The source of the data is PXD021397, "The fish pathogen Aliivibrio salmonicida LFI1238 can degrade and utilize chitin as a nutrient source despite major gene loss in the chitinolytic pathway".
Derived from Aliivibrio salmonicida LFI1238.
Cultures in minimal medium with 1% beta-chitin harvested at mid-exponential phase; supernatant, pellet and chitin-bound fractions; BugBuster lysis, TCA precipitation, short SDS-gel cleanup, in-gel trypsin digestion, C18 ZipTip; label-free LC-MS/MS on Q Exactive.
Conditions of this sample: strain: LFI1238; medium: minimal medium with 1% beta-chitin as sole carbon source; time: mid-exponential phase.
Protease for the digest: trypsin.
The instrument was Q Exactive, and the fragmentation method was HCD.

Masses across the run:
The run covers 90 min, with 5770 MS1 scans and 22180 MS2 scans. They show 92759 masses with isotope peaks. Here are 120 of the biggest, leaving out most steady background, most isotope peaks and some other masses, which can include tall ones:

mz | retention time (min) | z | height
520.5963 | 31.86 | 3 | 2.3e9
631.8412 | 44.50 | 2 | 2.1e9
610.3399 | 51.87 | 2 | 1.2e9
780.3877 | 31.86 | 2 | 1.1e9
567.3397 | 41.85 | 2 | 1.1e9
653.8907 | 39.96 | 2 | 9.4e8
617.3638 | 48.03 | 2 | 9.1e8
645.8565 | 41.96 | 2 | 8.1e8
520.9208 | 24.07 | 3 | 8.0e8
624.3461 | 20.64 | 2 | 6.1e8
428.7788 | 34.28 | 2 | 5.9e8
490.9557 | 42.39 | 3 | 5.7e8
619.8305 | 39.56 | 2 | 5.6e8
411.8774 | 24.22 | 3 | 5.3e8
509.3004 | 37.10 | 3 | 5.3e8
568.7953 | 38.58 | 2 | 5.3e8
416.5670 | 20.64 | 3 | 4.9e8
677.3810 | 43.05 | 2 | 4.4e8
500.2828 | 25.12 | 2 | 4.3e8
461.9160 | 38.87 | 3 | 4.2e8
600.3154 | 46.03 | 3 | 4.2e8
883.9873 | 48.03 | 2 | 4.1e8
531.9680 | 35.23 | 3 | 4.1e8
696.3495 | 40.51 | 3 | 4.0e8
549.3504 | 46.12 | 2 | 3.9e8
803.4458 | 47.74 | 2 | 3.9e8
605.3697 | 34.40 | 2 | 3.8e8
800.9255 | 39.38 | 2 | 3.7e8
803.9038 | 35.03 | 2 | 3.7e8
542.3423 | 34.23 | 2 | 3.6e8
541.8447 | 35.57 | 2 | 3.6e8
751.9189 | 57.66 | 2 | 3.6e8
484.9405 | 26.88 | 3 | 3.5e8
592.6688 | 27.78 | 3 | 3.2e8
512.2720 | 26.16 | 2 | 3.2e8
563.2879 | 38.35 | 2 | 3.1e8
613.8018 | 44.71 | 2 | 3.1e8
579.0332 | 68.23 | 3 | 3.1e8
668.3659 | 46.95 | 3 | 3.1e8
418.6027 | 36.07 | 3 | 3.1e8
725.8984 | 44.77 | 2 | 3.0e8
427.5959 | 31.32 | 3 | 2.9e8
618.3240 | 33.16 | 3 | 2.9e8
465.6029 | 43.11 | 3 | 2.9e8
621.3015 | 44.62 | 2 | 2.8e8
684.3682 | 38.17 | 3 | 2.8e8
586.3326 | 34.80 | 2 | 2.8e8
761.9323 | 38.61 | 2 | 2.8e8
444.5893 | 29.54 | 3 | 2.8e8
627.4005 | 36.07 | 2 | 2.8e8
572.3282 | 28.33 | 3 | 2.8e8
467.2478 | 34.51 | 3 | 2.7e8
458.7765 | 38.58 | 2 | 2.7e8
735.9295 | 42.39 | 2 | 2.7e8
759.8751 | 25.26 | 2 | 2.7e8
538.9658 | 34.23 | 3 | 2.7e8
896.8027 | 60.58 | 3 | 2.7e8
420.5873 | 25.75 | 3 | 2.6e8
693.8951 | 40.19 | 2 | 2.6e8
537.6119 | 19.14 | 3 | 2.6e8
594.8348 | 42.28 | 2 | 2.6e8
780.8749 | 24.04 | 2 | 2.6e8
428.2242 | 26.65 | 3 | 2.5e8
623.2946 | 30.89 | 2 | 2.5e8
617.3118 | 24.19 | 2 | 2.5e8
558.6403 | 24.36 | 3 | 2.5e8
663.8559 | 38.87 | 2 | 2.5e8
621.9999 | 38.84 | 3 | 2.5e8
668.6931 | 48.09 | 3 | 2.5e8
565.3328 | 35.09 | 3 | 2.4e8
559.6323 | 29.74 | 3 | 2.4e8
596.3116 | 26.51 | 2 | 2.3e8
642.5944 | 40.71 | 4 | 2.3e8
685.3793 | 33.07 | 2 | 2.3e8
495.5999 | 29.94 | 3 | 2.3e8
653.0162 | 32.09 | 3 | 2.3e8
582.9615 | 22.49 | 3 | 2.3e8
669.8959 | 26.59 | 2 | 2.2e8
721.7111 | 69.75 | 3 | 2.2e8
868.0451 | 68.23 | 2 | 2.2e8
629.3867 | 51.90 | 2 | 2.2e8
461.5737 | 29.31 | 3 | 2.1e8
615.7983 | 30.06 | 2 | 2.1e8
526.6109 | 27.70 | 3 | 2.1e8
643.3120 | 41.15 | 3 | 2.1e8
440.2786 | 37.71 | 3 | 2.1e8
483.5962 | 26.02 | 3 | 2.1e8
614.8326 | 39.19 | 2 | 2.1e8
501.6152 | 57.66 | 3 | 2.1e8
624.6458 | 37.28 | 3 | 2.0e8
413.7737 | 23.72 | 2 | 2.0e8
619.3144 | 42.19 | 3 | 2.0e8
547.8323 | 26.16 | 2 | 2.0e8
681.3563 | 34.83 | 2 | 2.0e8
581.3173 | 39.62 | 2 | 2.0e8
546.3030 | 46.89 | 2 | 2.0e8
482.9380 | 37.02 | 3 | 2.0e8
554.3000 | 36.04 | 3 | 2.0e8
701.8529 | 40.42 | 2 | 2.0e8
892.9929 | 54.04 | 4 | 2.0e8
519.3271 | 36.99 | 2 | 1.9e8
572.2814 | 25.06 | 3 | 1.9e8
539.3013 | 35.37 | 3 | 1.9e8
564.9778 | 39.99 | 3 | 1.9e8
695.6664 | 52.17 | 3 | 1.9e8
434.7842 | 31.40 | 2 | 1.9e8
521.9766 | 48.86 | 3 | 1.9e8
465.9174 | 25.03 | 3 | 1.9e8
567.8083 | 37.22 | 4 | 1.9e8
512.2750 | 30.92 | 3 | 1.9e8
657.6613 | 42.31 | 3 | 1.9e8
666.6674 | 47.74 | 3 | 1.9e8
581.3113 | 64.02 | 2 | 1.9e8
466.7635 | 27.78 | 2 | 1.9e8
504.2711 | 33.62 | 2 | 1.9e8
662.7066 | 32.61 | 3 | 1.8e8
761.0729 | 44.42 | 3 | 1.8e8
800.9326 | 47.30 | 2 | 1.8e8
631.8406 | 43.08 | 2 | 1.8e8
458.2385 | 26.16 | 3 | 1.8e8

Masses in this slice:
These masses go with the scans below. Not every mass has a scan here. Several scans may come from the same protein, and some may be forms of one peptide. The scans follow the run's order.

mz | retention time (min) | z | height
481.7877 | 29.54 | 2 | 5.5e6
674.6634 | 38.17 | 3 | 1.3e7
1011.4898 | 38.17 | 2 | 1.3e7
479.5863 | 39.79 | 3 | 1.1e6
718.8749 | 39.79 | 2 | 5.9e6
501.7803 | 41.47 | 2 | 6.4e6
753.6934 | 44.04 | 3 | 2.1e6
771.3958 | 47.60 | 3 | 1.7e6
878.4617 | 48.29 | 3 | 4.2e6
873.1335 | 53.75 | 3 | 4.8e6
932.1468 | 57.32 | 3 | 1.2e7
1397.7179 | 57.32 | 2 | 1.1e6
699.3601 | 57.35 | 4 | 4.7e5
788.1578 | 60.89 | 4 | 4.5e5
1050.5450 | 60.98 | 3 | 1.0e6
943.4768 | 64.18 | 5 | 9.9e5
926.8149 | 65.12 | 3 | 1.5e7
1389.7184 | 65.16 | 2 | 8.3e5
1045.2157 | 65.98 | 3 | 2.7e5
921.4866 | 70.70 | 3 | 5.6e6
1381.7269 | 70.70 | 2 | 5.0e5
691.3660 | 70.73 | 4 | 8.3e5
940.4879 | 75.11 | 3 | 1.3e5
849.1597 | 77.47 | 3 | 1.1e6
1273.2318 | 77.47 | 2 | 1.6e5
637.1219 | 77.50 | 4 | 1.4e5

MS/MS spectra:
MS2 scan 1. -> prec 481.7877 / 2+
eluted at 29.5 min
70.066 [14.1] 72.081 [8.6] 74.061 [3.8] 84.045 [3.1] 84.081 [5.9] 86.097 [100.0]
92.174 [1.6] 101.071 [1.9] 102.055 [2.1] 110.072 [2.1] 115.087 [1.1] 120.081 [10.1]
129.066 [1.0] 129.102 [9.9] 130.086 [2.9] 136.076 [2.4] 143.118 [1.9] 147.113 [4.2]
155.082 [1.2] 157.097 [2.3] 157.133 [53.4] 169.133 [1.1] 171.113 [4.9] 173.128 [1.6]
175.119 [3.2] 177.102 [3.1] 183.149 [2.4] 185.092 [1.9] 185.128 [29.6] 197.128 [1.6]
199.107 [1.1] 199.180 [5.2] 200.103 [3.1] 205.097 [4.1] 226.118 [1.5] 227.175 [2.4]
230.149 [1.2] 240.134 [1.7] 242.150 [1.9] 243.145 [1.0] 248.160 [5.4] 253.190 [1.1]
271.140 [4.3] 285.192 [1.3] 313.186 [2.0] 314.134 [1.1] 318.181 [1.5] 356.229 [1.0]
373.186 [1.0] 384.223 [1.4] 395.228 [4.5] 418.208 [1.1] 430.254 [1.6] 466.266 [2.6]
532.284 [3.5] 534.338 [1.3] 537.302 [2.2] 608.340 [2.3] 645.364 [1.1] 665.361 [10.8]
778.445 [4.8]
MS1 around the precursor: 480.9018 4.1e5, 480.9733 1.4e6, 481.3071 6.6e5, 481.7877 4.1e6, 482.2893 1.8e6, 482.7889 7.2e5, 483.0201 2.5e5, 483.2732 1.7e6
Assigned peaks:
m/z 147.113: y1
m/z 248.160: y2
m/z 395.228: y3
m/z 466.266: y4
m/z 537.302: y5
m/z 608.340: y6
m/z 665.361: y7
m/z 778.445: y8
m/z 185.128: b2
m/z 129.102: y1-18
m/z 130.086: y1-17
m/z 230.149: y2-18
m/z 157.133: a2
m/z 101.071: int. GA-28
m/z 129.066: int. GA
m/z 143.118: int. LG-28
m/z 171.113: int. LG
m/z 199.180: int. LL-28
m/z 200.103: int. GAA
m/z 227.175: int. LL
m/z 242.150: int. LGA
m/z 271.140: int. GAAA
m/z 313.186: int. LGAA
m/z 74.061: imm T
m/z 84.081: imm K-17
m/z 86.097: imm L/I
m/z 120.081: imm F
Call: ALLGAAAFTK 99%
Protein: Uncharacterized protein (VSAL_II0539, B6ERG0)

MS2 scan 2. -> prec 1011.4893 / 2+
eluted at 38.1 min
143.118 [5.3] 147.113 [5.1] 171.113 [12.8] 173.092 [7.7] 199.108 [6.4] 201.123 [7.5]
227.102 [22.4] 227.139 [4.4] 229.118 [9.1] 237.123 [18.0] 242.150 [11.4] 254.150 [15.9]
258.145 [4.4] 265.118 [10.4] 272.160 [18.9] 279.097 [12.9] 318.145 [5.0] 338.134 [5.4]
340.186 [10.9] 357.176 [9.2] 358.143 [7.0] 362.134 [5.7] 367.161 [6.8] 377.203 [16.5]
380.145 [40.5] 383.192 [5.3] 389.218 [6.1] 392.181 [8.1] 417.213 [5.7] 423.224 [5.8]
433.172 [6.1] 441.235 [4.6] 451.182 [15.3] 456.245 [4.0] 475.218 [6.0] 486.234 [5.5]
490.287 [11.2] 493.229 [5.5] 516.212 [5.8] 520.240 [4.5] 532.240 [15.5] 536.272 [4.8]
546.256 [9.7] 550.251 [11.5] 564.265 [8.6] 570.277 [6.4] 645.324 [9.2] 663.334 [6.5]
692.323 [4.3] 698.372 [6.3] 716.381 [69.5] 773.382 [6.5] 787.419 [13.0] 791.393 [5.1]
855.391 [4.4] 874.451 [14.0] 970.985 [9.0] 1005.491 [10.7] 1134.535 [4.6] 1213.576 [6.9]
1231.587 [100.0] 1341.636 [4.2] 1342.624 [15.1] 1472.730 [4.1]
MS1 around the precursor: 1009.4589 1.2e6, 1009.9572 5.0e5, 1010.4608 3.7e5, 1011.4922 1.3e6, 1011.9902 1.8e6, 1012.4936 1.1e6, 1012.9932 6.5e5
Assigned peaks:
m/z 147.113: y1
m/z 377.203: y3
m/z 490.287: y4
m/z 716.381: y6
m/z 787.419: y7
m/z 874.451: y8
m/z 1005.491: y9
m/z 1134.535: y10
m/z 1231.587: y11
m/z 1472.730: y13
m/z 171.113: b2
m/z 272.160: b3
m/z 550.251: b5
m/z 663.334: b6
m/z 791.393: b7
m/z 258.145: y2-18
m/z 698.372: y6-18
m/z 1213.576: y11-18
m/z 1341.636: y12-18
m/z 1342.624: y12-17
m/z 254.150: b3-18
m/z 417.213: b4-18
m/z 532.240: b5-18
m/z 645.324: b6-18
m/z 773.382: b7-18
m/z 143.118: a2
m/z 173.092: int. AT
m/z 199.108: int. PE-28
m/z 201.123: int. DL-28
m/z 227.102: int. PE
m/z 229.118: int. DL
m/z 237.123: int. TY-28
m/z 242.150: int. LQ
m/z 265.118: int. TY
m/z 279.097: int. YD
m/z 340.186: int. PEL
m/z 357.176: int. DLQ
m/z 358.143: int. PEM
m/z 362.134: int. TYD-18
m/z 380.145: int. TYD
m/z 392.181: int. YDL
m/z 441.235: int. PELT
m/z 451.182: int. ATYD
m/z 493.229: int. TYDL
m/z 516.212: int. PEMSA
m/z 520.240: int. YDLQ
m/z 570.277: int. PELTE
Call: VATYDLQPEMSAPELTEK 99%
Protein: 2,3-bisphosphoglycerate-independent phosphoglycerate mutase (gpmI, B6EHF5)

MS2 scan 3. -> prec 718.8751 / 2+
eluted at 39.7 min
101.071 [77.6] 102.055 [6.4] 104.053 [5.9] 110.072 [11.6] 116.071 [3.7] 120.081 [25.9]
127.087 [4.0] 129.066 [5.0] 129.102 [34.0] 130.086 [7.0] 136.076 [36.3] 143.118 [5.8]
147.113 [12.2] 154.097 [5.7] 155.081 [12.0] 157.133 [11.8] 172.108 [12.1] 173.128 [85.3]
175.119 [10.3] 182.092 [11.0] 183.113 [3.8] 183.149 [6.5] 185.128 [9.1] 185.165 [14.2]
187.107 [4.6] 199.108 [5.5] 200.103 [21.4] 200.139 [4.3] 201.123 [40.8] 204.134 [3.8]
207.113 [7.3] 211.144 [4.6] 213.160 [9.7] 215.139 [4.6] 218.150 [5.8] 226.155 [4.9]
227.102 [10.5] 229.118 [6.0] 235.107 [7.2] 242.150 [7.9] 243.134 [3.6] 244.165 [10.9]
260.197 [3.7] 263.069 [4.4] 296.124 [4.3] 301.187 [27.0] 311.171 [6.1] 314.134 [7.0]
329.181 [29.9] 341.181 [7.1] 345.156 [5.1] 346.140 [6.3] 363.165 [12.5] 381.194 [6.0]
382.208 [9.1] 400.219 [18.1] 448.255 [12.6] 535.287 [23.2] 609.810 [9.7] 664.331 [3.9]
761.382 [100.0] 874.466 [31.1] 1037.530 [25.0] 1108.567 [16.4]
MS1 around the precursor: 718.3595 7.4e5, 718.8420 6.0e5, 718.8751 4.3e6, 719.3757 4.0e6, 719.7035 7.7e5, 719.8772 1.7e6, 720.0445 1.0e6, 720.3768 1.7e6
Assigned peaks:
m/z 147.113: y1
m/z 244.165: y2
m/z 301.187: y3
m/z 448.255: y4
m/z 535.287: y5
m/z 664.331: y6
m/z 761.382: y7
m/z 381.194: y7^2
m/z 874.466: y8
m/z 1037.530: y9
m/z 1108.567: y10
m/z 201.123: b2
m/z 329.181: b3
m/z 400.219: b4
m/z 129.102: y1-18
m/z 130.086: y1-17
m/z 226.155: y2-18
m/z 609.810: y11-18^2
m/z 183.113: b2-18
m/z 311.171: b3-18
m/z 382.208: b4-18
m/z 173.128: a2
m/z 127.087: int. GP-28
m/z 155.081: int. GP
m/z 172.108: int. QA-28
m/z 183.149: int. LP-28
m/z 199.108: int. PE-28
m/z 200.103: int. QA
m/z 207.113: int. AY-28
m/z 211.144: int. LP
m/z 227.102: int. PE
m/z 235.107: int. AY
m/z 242.150: int. LQ
m/z 296.124: int. PES-18
m/z 314.134: int. PES
m/z 363.165: int. QAY
m/z 101.071: imm Q
m/z 102.055: imm E
m/z 120.081: imm F
m/z 136.076: imm Y
Call: SLQAYLPESFGPK 99%
Protein: Cytidine deaminase (cdd, B6EMI3)

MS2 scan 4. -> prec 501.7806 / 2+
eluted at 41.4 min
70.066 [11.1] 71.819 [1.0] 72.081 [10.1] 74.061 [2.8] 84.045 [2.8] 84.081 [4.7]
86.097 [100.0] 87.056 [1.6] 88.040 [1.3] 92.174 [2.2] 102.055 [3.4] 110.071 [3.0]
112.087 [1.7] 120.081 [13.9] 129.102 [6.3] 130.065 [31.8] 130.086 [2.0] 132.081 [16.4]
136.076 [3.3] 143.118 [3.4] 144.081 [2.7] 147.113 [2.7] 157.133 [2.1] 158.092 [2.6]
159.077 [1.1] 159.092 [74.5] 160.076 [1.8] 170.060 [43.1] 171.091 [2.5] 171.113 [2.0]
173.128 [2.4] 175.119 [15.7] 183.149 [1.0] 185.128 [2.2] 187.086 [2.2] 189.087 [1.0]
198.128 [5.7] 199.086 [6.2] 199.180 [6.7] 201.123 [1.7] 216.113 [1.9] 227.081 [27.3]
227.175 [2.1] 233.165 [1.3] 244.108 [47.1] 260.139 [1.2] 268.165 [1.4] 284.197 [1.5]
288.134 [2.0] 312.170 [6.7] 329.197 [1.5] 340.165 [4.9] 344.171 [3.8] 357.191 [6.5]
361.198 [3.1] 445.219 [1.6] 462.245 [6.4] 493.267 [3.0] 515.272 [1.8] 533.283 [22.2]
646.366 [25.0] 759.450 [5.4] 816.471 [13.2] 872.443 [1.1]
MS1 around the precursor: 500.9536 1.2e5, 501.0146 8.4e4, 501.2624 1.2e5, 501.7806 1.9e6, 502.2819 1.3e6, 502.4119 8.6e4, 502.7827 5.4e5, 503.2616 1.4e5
Assigned peaks:
m/z 175.119: y1
m/z 361.198: y2
m/z 462.245: y3
m/z 533.283: y4
m/z 646.366: y5
m/z 759.450: y6
m/z 816.471: y7
m/z 244.108: b2
m/z 357.191: b3
m/z 158.092: y1-17
m/z 344.171: y2-17
m/z 445.219: y3-17
m/z 515.272: y4-18
m/z 216.113: a2
m/z 329.197: a3
m/z 493.267: parent-17^2
m/z 143.118: int. GI-28
m/z 157.133: int. IA-28
m/z 171.113: int. GI
m/z 185.128: int. IA
m/z 199.180: int. II-28
m/z 227.175: int. II
m/z 260.139: int. TW-28
m/z 284.197: int. GII
m/z 288.134: int. TW
m/z 74.061: imm T
m/z 86.097: imm L/I
m/z 112.087: imm R-17
m/z 159.092: imm W
Call: WGIIATWR 99%
Protein: Isoaspartyl peptidase (VSAL_I1658, B6EMF9)

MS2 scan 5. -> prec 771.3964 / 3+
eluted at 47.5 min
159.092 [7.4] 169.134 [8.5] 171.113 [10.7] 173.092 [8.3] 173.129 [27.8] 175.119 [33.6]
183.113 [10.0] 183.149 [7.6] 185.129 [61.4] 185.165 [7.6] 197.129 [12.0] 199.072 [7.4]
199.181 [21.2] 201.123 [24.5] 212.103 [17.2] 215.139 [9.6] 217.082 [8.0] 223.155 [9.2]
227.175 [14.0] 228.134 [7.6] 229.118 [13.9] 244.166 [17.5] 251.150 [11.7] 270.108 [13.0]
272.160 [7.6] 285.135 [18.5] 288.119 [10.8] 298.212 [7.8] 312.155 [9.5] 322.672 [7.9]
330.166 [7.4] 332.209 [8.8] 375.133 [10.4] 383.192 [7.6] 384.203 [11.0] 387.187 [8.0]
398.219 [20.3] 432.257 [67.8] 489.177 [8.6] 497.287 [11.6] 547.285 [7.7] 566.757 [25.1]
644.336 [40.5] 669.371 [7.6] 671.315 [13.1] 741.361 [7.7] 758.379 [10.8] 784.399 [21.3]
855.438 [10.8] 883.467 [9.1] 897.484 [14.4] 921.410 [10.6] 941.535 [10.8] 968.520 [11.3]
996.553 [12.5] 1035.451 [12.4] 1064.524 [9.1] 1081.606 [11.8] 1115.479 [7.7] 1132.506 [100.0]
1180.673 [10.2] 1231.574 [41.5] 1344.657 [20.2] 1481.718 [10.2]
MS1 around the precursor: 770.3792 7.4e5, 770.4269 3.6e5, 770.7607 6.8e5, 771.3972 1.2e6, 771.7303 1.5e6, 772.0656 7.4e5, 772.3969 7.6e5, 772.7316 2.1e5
Assigned peaks: no assignments
Call: unassigned

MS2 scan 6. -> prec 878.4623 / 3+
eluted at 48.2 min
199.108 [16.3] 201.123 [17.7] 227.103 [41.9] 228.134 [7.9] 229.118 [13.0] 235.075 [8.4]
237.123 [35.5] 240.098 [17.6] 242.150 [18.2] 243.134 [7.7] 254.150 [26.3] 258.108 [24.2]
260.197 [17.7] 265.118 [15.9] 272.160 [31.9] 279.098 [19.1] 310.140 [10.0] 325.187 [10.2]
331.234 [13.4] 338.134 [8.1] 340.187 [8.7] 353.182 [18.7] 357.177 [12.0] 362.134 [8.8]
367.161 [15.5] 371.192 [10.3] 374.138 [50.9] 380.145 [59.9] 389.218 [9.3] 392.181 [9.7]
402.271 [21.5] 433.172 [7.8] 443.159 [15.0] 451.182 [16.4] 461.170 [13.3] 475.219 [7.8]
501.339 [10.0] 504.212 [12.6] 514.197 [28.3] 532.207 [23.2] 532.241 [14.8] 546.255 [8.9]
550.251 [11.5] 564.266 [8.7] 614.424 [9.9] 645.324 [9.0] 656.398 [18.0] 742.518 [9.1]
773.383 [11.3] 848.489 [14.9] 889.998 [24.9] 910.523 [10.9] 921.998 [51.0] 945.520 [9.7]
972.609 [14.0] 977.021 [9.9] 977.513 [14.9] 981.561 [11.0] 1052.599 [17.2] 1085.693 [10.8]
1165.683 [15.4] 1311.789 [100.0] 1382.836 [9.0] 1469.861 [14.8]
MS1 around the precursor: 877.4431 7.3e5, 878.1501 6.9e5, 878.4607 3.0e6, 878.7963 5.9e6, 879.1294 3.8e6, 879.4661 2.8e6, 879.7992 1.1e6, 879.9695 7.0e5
Assigned peaks:
m/z 260.197: y2
m/z 331.234: y3
m/z 402.271: y4
m/z 501.339: y5
m/z 614.424: y6
m/z 742.518: y7
m/z 972.609: y9
m/z 1085.693: y10
m/z 1311.789: y12
m/z 656.398: y12^2
m/z 1382.836: y13
m/z 1469.861: y14
m/z 921.998: y17^2
m/z 272.160: b3
m/z 550.251: b5
m/z 889.998: y17-64^2
m/z 977.021: y18-18^2
m/z 977.513: y18-17^2
m/z 254.150: b3-18
m/z 532.241: b5-18
m/z 645.324: b6-18
m/z 773.383: b7-18
m/z 242.150: int. VAA
m/z 340.187: int. PEL
m/z 357.177: int. DLQ
m/z 362.134: int. TYD-18
m/z 374.138: int. PEM[Oxidation]
m/z 380.145: int. TYD
m/z 392.181: int. YDL
m/z 451.182: int. ATYD
m/z 461.170: int. PEM[Oxidation]S
m/z 532.207: int. PEM[Oxidation]SA
Call: VATYDLQPEM[Oxidation]SAPELTEKLVAAIK 99%
Protein: 2,3-bisphosphoglycerate-independent phosphoglycerate mutase (gpmI, B6EHF5)

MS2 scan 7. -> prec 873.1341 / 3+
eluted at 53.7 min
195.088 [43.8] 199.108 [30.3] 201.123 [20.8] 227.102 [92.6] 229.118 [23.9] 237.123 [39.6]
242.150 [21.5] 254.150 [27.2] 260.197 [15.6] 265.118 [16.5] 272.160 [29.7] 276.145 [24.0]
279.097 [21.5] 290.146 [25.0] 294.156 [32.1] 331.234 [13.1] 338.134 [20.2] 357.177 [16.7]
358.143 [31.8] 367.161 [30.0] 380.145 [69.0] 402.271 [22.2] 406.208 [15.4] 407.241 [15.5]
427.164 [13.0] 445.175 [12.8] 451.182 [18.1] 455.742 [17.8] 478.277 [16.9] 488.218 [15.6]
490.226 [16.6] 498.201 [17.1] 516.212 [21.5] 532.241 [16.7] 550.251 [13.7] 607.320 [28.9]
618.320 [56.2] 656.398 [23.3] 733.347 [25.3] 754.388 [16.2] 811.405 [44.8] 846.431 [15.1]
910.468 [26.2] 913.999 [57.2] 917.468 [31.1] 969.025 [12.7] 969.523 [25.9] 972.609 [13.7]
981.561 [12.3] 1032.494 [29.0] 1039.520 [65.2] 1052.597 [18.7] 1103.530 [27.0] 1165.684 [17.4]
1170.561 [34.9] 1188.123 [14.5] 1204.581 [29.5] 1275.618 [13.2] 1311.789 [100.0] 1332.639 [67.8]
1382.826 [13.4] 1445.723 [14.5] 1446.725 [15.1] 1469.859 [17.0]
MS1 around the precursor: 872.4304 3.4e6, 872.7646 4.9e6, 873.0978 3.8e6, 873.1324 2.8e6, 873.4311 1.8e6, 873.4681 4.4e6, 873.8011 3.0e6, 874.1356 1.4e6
Compared with scan 6, the neutral mass is about 15.98 Da lighter. Shared peaks include scan 6's y2, y3, y4, y9, y12, y12^2, y13 and y14. Shifted by that mass, divided by the ion's charge: that scan's y17^2 to 913.999.
Assigned peaks:
m/z 260.197: y2
m/z 331.234: y3
m/z 402.271: y4
m/z 972.609: y9
m/z 1311.789: y12
m/z 656.398: y12^2
m/z 1382.826: y13
m/z 1469.859: y14
m/z 913.999: y17^2
m/z 272.160: b3
m/z 550.251: b5
m/z 969.025: y18-18^2
m/z 969.523: y18-17^2
m/z 254.150: b3-18
m/z 532.241: b5-18
m/z 242.150: int. VAA
m/z 357.177: int. DLQ
m/z 358.143: int. PEM
m/z 380.145: int. TYD
m/z 445.175: int. PEMS
m/z 451.182: int. ATYD
m/z 516.212: int. PEMSA
Call: VATYDLQPEMSAPELTEKLVAAIK 90%
Protein: 2,3-bisphosphoglycerate-independent phosphoglycerate mutase (gpmI, B6EHF5)
Looks chimeric with: HGVLAEFGVEMIGATADAIDKAEDR, charge 3, m/z 872.43; its peaks: b2 195.088, y2 290.146, b3 294.156, b4 407.241, b5 478.277, y4 490.226, b6 607.320, y5 618.320, y6 733.347, b7 754.388, b8 811.405, y7 846.431, y8 917.468, y9 1032.494, b10 1039.520, y10 1103.530, b11 1170.561, y11 1204.581, y12 1275.618, y13 1332.639, y14 1445.723

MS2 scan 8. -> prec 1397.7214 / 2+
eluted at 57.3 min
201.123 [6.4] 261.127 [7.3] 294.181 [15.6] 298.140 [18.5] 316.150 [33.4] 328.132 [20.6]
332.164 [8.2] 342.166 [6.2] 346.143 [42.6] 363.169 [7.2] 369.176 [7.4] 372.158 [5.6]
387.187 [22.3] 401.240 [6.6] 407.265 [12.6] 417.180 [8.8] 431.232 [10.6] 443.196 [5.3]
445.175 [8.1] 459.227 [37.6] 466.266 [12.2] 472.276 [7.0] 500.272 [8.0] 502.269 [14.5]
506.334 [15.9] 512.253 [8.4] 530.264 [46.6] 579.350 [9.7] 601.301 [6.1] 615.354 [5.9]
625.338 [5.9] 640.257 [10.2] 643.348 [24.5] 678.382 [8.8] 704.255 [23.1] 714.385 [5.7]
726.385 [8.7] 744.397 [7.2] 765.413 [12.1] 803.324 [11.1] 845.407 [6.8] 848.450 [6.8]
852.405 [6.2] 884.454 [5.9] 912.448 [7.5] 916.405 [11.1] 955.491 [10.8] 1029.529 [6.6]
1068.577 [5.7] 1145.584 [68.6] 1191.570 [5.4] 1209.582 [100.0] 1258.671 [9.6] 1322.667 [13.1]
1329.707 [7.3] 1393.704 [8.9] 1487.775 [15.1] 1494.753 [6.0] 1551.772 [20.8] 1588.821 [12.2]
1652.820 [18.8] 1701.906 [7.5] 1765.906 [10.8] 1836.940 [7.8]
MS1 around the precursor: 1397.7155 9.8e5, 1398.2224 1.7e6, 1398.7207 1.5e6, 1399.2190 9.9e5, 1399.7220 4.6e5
Assigned peaks:
m/z 294.181: y2
m/z 407.265: y3
m/z 506.334: y4
m/z 678.382: y6
m/z 765.413: y7
m/z 912.448: y8
m/z 1209.582: y11
m/z 1322.667: y12
m/z 1393.704: y13
m/z 1494.753: y14
m/z 1551.772: y15
m/z 1652.820: y16
m/z 1765.906: y17
m/z 1836.940: y18
m/z 201.123: b2
m/z 316.150: b3
m/z 500.272: b5
m/z 845.407: b8
m/z 1029.529: b10
m/z 848.450: y8-64
m/z 1145.584: y11-64
m/z 1191.570: y11-18
m/z 1258.671: y12-64
m/z 1329.707: y13-64
m/z 1487.775: y15-64
m/z 1588.821: y16-64
m/z 1701.906: y17-64
m/z 298.140: b3-18
m/z 472.276: a5
m/z 328.132: int. PTM[Oxidation]-18
m/z 332.164: int. M[Oxidation]LA
m/z 346.143: int. PTM[Oxidation]
m/z 387.187: int. SDLA
m/z 417.180: int. APTM[Oxidation]
m/z 445.175: int. PAEM[Oxidation]
m/z 459.227: int. PTM[Oxidation]L
m/z 530.264: int. PTM[Oxidation]LA
m/z 643.348: int. PTM[Oxidation]LAL
Call: LSDLAPTM[Oxidation]LALTGTAIPAEM[Oxidation]SGDVLFK 95%
Protein: 2,3-bisphosphoglycerate-independent phosphoglycerate mutase (gpmI, B6EHF5)

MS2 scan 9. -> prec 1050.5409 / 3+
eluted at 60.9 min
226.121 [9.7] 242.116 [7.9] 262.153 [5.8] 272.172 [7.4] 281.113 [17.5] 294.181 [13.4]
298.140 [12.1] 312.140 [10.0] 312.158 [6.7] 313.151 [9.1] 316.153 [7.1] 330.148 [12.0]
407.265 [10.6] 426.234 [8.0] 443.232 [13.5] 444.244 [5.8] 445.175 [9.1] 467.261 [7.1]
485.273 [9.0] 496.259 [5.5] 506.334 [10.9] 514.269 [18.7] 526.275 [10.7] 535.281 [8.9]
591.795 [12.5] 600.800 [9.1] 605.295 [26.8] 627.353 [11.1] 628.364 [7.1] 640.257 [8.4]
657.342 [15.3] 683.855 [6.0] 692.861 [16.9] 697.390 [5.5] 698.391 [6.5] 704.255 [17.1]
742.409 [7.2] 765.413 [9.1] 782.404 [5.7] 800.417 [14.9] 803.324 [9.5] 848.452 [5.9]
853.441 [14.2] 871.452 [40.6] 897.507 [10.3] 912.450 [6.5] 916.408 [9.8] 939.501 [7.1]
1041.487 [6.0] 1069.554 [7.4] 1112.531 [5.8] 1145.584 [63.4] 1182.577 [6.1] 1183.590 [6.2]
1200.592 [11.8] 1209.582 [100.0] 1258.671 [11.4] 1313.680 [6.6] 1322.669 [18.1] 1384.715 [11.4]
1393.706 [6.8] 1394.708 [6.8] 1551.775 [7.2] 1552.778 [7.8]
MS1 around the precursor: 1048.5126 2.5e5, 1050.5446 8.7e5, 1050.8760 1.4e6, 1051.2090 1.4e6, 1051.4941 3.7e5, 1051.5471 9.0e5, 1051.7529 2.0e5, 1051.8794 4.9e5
Compared with scan 8, this peptide measures about 355.17 Da heavier. The peaks in common include scan 8's y3, y4, y7, y8, y11, y12, y13 and y15. Shifted by that mass: scan 8's b8 to 1200.592 (b12 here), b10 to 1384.715 (b14 here).
Assigned peaks:
m/z 294.181: y2
m/z 407.265: y3
m/z 506.334: y4
m/z 765.413: y7
m/z 912.450: y8
m/z 1041.487: y9
m/z 1112.531: y10
m/z 1209.582: y11
m/z 605.295: y11^2
m/z 1322.669: y12
m/z 1393.706: y13
m/z 1551.775: y15
m/z 485.273: b5
m/z 800.417: b8
m/z 871.452: b9
m/z 1069.554: b11
m/z 535.281: b11^2
m/z 1200.592: b12
m/z 600.800: b12^2
m/z 1313.680: b13
m/z 657.342: b13^2
m/z 1384.715: b14
m/z 692.861: b14^2
m/z 848.452: y8-64
m/z 1145.584: y11-64
m/z 1258.671: y12-64
m/z 467.261: b5-18
m/z 782.404: b8-18
m/z 853.441: b9-18
m/z 526.275: b11-18^2
m/z 1182.577: b12-18
m/z 591.795: b12-18^2
m/z 683.855: b14-18^2
m/z 298.140: int. PAE
m/z 312.140: int. PTM-18
m/z 316.153: int. LSD
m/z 330.148: int. PTM
m/z 443.232: int. PTML
m/z 444.244: int. KLSD
m/z 445.175: int. PAEM[Oxidation]
m/z 514.269: int. PTMLA
m/z 627.353: int. PTMLAL
m/z 1183.590: b12-18+i
m/z 1394.708: y13+i
m/z 1552.778: y15+i
Call: EGGKLSDLAPTMLALTGTAIPAEM[Oxidation]SGDVLFK 99%
Protein: 2,3-bisphosphoglycerate-independent phosphoglycerate mutase (gpmI, B6EHF5)

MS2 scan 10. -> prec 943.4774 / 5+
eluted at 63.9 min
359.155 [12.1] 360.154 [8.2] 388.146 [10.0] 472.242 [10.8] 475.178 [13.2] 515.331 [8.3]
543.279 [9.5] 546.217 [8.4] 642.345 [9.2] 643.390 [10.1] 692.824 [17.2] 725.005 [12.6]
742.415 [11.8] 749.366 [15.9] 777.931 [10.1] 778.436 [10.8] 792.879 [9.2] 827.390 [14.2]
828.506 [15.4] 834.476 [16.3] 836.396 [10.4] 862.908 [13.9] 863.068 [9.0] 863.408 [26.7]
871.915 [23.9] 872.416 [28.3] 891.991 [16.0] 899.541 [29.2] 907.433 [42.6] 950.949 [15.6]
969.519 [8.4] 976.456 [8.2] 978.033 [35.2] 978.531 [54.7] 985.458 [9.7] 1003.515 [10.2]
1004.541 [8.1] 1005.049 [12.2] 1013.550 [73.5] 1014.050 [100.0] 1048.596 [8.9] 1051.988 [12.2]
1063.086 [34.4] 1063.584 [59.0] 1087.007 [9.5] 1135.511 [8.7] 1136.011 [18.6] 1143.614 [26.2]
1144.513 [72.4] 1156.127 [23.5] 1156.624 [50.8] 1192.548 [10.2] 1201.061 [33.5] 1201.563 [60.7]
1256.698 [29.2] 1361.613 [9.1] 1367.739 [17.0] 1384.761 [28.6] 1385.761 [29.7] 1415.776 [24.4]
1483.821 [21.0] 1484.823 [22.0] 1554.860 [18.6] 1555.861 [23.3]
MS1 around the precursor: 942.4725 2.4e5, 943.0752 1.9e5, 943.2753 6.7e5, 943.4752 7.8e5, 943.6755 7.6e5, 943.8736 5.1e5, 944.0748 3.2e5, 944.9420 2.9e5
Assigned peaks: no assignments
Call: unassigned

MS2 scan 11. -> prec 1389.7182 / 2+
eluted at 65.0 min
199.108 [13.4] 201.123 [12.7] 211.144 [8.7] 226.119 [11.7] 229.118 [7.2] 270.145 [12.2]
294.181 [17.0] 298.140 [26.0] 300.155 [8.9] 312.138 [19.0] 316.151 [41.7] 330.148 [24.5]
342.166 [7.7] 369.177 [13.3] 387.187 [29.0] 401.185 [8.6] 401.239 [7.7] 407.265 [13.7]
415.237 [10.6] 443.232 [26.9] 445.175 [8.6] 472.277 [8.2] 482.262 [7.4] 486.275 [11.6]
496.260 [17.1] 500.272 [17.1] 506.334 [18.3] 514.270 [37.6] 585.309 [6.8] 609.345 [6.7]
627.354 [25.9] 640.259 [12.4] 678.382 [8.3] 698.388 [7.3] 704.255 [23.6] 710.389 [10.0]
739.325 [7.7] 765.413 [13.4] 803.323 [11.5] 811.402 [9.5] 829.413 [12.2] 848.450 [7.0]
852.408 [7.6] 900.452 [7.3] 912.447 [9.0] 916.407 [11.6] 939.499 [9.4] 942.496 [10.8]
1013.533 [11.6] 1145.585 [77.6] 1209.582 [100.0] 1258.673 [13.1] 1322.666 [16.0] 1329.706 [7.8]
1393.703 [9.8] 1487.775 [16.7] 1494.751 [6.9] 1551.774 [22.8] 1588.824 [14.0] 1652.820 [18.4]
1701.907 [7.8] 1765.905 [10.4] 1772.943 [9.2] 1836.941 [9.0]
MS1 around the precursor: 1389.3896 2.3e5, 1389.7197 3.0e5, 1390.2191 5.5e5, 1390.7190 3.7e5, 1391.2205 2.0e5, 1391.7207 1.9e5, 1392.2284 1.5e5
Relative to scan 8, this peptide measures about 16.01 Da lighter. Recurring here: scan 8's y11, y12, y13, y14, y15, y16, y17 and y18. Shifted by that mass: that scan's b8 to 829.413, b10 to 1013.533.
Assigned peaks:
m/z 294.181: y2
m/z 407.265: y3
m/z 506.334: y4
m/z 678.382: y6
m/z 765.413: y7
m/z 912.447: y8
m/z 1209.582: y11
m/z 1322.666: y12
m/z 1393.703: y13
m/z 1494.751: y14
m/z 1551.774: y15
m/z 1652.820: y16
m/z 1765.905: y17
m/z 1836.941: y18
m/z 201.123: b2
m/z 316.151: b3
m/z 500.272: b5
m/z 829.413: b8
m/z 942.496: b9
m/z 1013.533: b10
m/z 848.450: y8-64
m/z 1145.585: y11-64
m/z 1258.673: y12-64
m/z 1329.706: y13-64
m/z 1487.775: y15-64
m/z 1588.824: y16-64
m/z 1701.907: y17-64
m/z 1772.943: y18-64
m/z 298.140: b3-18
m/z 482.262: b5-18
m/z 811.402: b8-18
m/z 472.277: a5
m/z 199.108: int. PT
m/z 211.144: int. IP
m/z 229.118: int. DL
m/z 270.145: int. APT
m/z 300.155: int. DLA
m/z 312.138: int. PTM-18
m/z 330.148: int. PTM
m/z 387.187: int. SDLA
m/z 401.185: int. APTM
m/z 443.232: int. PTML
m/z 445.175: int. PAEM[Oxidation]
m/z 514.270: int. PTMLA
m/z 627.354: int. PTMLAL
Call: LSDLAPTMLALTGTAIPAEM[Oxidation]SGDVLFK 98%
Protein: 2,3-bisphosphoglycerate-independent phosphoglycerate mutase (gpmI, B6EHF5)

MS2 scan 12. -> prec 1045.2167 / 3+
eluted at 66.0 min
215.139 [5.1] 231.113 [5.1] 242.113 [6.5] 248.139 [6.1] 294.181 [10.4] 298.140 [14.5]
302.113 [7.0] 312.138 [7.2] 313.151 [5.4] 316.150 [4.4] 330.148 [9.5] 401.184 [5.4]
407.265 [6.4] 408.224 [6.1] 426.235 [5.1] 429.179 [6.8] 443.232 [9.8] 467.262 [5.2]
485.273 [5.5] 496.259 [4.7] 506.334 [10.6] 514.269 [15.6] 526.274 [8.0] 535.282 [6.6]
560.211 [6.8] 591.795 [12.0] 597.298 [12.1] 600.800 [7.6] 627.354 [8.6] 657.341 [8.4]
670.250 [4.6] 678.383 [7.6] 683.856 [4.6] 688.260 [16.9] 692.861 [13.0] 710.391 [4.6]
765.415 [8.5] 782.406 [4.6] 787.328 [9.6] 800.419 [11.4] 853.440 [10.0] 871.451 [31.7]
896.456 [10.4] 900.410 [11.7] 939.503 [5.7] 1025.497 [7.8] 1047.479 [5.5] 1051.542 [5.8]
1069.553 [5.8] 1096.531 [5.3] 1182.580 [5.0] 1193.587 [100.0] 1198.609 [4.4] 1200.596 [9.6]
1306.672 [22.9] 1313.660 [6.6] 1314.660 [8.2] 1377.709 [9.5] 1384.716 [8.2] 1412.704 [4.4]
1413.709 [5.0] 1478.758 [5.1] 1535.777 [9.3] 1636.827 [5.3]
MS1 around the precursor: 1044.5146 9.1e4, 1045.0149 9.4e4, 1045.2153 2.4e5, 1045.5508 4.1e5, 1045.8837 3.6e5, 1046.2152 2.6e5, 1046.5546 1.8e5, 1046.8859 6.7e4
Relative to scan 9, this peptide measures about 15.97 Da lighter. Recurring here: scan 9's b12^2, b13^2, b14, b14^2, y2, y3, y4 and y7. Moved by the same mass, divided by the ion's charge: that scan's y9 to 1025.497, y11 to 1193.587, y11^2 to 597.298, y12 to 1306.672, y13 to 1377.709.
Assigned peaks:
m/z 294.181: y2
m/z 407.265: y3
m/z 506.334: y4
m/z 678.383: y6
m/z 765.415: y7
m/z 896.456: y8
m/z 1025.497: y9
m/z 1096.531: y10
m/z 1193.587: y11
m/z 597.298: y11^2
m/z 1306.672: y12
m/z 1377.709: y13
m/z 1478.758: y14
m/z 1535.777: y15
m/z 1636.827: y16
m/z 485.273: b5
m/z 800.419: b8
m/z 871.451: b9
m/z 1069.553: b11
m/z 535.282: b11^2
m/z 1200.596: b12
m/z 600.800: b12^2
m/z 657.341: b13^2
m/z 1384.716: b14
m/z 692.861: b14^2
m/z 1314.660: b27^2
m/z 467.262: b5-18
m/z 782.406: b8-18
m/z 853.440: b9-18
m/z 1051.542: b11-18
m/z 526.274: b11-18^2
m/z 1182.580: b12-18
m/z 591.795: b12-18^2
m/z 683.856: b14-18^2
m/z 215.139: int. LT
m/z 298.140: int. PAE
m/z 312.138: int. PTM-18
m/z 316.150: int. LSD
m/z 330.148: int. PTM
m/z 401.184: int. APTM
m/z 429.179: int. PAEM
m/z 443.232: int. PTML
m/z 514.269: int. PTMLA
m/z 627.354: int. PTMLAL
Call: EGGKLSDLAPTMLALTGTAIPAEMSGDVLFK 90%
Protein: 2,3-bisphosphoglycerate-independent phosphoglycerate mutase (gpmI, B6EHF5)

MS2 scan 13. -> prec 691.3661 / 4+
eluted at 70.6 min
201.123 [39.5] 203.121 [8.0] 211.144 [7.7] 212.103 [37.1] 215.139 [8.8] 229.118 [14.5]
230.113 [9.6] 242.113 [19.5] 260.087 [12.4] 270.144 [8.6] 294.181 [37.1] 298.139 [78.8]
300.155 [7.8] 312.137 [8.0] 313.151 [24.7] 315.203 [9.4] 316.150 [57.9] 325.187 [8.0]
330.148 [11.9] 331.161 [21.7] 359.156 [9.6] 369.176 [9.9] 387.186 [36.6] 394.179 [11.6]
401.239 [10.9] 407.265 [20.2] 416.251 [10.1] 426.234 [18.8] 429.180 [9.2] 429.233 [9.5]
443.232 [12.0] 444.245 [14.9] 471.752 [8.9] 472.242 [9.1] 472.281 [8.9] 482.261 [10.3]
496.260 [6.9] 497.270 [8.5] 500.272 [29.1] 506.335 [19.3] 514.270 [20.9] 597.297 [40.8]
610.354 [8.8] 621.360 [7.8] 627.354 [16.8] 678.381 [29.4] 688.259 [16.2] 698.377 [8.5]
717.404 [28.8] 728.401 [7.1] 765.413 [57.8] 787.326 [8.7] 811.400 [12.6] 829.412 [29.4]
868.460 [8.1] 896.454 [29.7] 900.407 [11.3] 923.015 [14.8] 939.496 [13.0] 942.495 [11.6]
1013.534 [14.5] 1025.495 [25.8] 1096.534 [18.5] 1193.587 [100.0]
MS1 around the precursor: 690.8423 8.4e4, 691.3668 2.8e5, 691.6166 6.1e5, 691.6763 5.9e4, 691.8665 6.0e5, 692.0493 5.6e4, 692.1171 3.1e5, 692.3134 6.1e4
Against scan 11, this peptide measures about 15.99 Da lighter. Recurring here: scan 11's b8, b9, b10, y2, y3, y4, y6 and y7. Shifted by that mass: scan 11's y8 to 896.454, y11 to 1193.587.
Assigned peaks:
m/z 294.181: y2
m/z 407.265: y3
m/z 506.335: y4
m/z 621.360: y5
m/z 678.381: y6
m/z 765.413: y7
m/z 896.454: y8
m/z 1025.495: y9
m/z 1096.534: y10
m/z 1193.587: y11
m/z 597.297: y11^2
m/z 201.123: b2
m/z 316.150: b3
m/z 429.233: b4
m/z 500.272: b5
m/z 698.377: b7
m/z 829.412: b8
m/z 942.495: b9
m/z 1013.534: b10
m/z 298.139: b3-18
m/z 482.261: b5-18
m/z 811.400: b8-18
m/z 401.239: a4
m/z 211.144: int. IP
m/z 212.103: int. GTA-18
m/z 215.139: int. LT
m/z 229.118: int. DL
m/z 230.113: int. GTA
m/z 260.087: int. SGD
m/z 270.144: int. APT
m/z 300.155: int. DLA
m/z 312.137: int. PTM-18
m/z 330.148: int. PTM
m/z 331.161: int. TGTA
m/z 359.156: int. SGDV
m/z 387.186: int. SDLA
m/z 429.180: int. PAEM
m/z 443.232: int. PTML
m/z 514.270: int. PTMLA
m/z 627.354: int. PTMLAL
Call: LSDLAPTMLALTGTAIPAEMSGDVLFK 99%
Protein: 2,3-bisphosphoglycerate-independent phosphoglycerate mutase (gpmI, B6EHF5)

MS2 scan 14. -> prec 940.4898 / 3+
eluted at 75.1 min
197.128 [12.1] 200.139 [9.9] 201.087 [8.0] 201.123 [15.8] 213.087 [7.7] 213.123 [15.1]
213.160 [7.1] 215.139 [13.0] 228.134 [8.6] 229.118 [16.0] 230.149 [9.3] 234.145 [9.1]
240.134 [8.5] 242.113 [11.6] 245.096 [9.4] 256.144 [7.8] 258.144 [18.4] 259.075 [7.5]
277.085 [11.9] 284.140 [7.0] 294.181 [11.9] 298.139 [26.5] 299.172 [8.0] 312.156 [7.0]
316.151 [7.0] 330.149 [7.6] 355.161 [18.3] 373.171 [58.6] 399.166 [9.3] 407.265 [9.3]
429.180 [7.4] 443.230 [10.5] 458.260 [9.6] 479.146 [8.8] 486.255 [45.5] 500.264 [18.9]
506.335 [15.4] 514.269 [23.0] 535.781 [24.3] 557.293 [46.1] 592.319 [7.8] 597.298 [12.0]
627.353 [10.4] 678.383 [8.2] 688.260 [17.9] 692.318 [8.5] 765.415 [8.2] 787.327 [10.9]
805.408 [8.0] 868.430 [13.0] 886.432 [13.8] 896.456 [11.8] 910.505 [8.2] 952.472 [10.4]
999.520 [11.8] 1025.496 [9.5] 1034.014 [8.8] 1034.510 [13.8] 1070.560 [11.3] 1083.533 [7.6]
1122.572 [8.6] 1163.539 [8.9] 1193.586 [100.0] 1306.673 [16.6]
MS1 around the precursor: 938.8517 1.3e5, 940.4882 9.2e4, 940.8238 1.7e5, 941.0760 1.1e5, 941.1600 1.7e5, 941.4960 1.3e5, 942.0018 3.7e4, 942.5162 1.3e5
Compared with scan 13, this peptide measures about 57.01 Da heavier. The peaks in common include scan 13's y3, y4, y6, y7, y8, y9, y11 and y11^2. Shifted by that mass: that scan's b3 to 373.171, b4 to 486.255, b5 to 557.293, b8 to 886.432, b9 to 999.520.
Assigned peaks:
m/z 294.181: y2
m/z 407.265: y3
m/z 506.335: y4
m/z 678.383: y6
m/z 765.415: y7
m/z 896.456: y8
m/z 1025.496: y9
m/z 1193.586: y11
m/z 597.298: y11^2
m/z 1306.673: y12
m/z 258.144: b2
m/z 373.171: b3
m/z 486.255: b4
m/z 557.293: b5
m/z 886.432: b8
m/z 999.520: b9
m/z 1070.560: b10
m/z 240.134: b2-18
m/z 355.161: b3-18
m/z 868.430: b8-18
m/z 230.149: a2
m/z 458.260: a4
m/z 197.128: int. LT-18
m/z 201.087: int. AE
m/z 201.123: int. DL-28
m/z 213.160: int. VL
m/z 215.139: int. LT
m/z 229.118: int. DL
m/z 298.139: int. PAE
m/z 316.151: int. SDL
m/z 330.149: int. PTM
m/z 429.180: int. PAEM
m/z 443.230: int. PTML
m/z 514.269: int. PTMLA
m/z 627.353: int. PTMLAL
Call: [Carbamidomethyl]-LSDLAPTMLALTGTAIPAEMSGDVLFK 75%
Protein: 2,3-bisphosphoglycerate-independent phosphoglycerate mutase (gpmI, B6EHF5), if the peptide is right

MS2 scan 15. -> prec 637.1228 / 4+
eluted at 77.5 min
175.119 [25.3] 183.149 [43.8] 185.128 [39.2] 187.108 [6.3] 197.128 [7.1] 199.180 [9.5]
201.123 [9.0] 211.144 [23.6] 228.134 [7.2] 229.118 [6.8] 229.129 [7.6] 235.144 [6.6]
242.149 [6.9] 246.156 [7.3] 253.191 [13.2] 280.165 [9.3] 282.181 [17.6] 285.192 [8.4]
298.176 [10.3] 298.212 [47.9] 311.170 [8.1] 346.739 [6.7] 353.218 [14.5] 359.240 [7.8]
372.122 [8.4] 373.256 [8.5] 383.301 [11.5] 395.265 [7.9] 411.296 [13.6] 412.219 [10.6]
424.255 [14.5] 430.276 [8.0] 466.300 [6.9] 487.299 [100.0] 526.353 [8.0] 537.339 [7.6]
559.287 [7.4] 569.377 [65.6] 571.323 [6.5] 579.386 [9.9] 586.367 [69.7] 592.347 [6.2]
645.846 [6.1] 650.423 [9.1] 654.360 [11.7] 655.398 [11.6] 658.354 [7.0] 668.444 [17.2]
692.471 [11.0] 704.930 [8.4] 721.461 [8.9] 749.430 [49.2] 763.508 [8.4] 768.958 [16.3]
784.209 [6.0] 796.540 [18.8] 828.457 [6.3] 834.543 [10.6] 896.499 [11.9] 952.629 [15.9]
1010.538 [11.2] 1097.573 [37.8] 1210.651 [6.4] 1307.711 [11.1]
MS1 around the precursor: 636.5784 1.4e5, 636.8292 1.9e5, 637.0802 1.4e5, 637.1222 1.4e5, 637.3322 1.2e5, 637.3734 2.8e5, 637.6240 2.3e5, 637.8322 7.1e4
Assigned peaks:
m/z 175.119: y1
m/z 246.156: y2
m/z 359.240: y3
m/z 430.276: y4
m/z 487.299: y5
m/z 586.367: y6
m/z 749.430: y7
m/z 896.499: y8
m/z 1010.538: y9
m/z 1097.573: y10
m/z 1210.651: y11
m/z 1307.711: y12
m/z 654.360: y12^2
m/z 185.128: b2
m/z 298.212: b3
m/z 411.296: b4
m/z 692.471: b7
m/z 763.508: b8
m/z 834.543: b9
m/z 229.129: y2-17
m/z 645.846: y12-17^2
m/z 383.301: a4
m/z 183.149: int. LP-28
m/z 187.108: int. SV
m/z 201.123: int. IS
m/z 211.144: int. LP
m/z 228.134: int. VGA
m/z 242.149: int. GAI
m/z 280.165: int. PIS-18
m/z 282.181: int. PLA
m/z 298.176: int. PIS
m/z 353.218: int. PLAA
m/z 395.265: int. ALLP
m/z 412.219: int. PISN
m/z 424.255: int. PLAAA
m/z 559.287: int. PISNF
m/z 571.323: int. PLAAAF
Call: LALLPLAAAFSVAPISNFYVGAIAR 90%
Protein: Cytidine deaminase (cdd, B6EMI3)

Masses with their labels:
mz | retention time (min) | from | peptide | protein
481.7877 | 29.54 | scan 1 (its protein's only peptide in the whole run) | ALLGAAAFTK | Uncharacterized protein (B6ERG0) (rests on one peptide)
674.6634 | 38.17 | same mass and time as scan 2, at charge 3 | VATYDLQPEMSAPELTEK | gpmI
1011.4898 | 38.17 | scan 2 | VATYDLQPEMSAPELTEK | gpmI
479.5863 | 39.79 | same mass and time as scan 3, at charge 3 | SLQAYLPESFGPK | cdd
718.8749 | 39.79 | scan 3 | SLQAYLPESFGPK | cdd
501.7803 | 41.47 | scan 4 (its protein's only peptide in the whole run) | WGIIATWR | Isoaspartyl peptidase (B6EMF9) (rests on one peptide)
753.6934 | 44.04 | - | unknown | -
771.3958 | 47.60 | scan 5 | unknown | -
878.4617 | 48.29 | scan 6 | VATYDLQPEM[Oxidation]SAPELTEKLVAAIK | gpmI
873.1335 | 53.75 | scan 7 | VATYDLQPEMSAPELTEKLVAAIK | gpmI
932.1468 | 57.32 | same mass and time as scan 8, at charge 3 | LSDLAPTM[Oxidation]LALTGTAIPAEM[Oxidation]SGDVLFK | gpmI
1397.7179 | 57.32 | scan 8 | LSDLAPTM[Oxidation]LALTGTAIPAEM[Oxidation]SGDVLFK | gpmI
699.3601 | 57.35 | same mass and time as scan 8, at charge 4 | LSDLAPTM[Oxidation]LALTGTAIPAEM[Oxidation]SGDVLFK | gpmI
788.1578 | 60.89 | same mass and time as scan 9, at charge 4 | EGGKLSDLAPTMLALTGTAIPAEM[Oxidation]SGDVLFK | gpmI
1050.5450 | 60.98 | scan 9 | EGGKLSDLAPTMLALTGTAIPAEM[Oxidation]SGDVLFK | gpmI
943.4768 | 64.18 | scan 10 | unknown | -
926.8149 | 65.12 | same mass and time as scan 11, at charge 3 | LSDLAPTMLALTGTAIPAEM[Oxidation]SGDVLFK | gpmI
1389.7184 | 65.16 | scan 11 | LSDLAPTMLALTGTAIPAEM[Oxidation]SGDVLFK | gpmI
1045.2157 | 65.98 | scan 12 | EGGKLSDLAPTMLALTGTAIPAEMSGDVLFK | gpmI
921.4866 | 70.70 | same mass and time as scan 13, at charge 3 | LSDLAPTMLALTGTAIPAEMSGDVLFK | gpmI
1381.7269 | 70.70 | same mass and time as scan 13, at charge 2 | LSDLAPTMLALTGTAIPAEMSGDVLFK | gpmI
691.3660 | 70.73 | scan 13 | LSDLAPTMLALTGTAIPAEMSGDVLFK | gpmI
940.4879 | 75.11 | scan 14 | [Carbamidomethyl]-LSDLAPTMLALTGTAIPAEMSGDVLFK (uncertain) | gpmI, if the peptide is right
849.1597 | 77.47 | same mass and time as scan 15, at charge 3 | LALLPLAAAFSVAPISNFYVGAIAR | cdd
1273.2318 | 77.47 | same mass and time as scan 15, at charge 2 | LALLPLAAAFSVAPISNFYVGAIAR | cdd
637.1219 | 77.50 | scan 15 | LALLPLAAAFSVAPISNFYVGAIAR | cdd

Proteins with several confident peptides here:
- Scans 2, 6, 7, 8, 9, 11, 12 and 13: 4 peptides of 2,3-bisphosphoglycerate-independent phosphoglycerate mutase (gpmI, B6EHF5). These scans cover residues 369-392 and 486-516 of its 516 residues. Scan 14 may belong here too.
- Scans 3 and 15: 2 peptides of Cytidine deaminase (cdd, B6EMI3). These scans cover residues 61-85 and 163-175 of its 302 residues.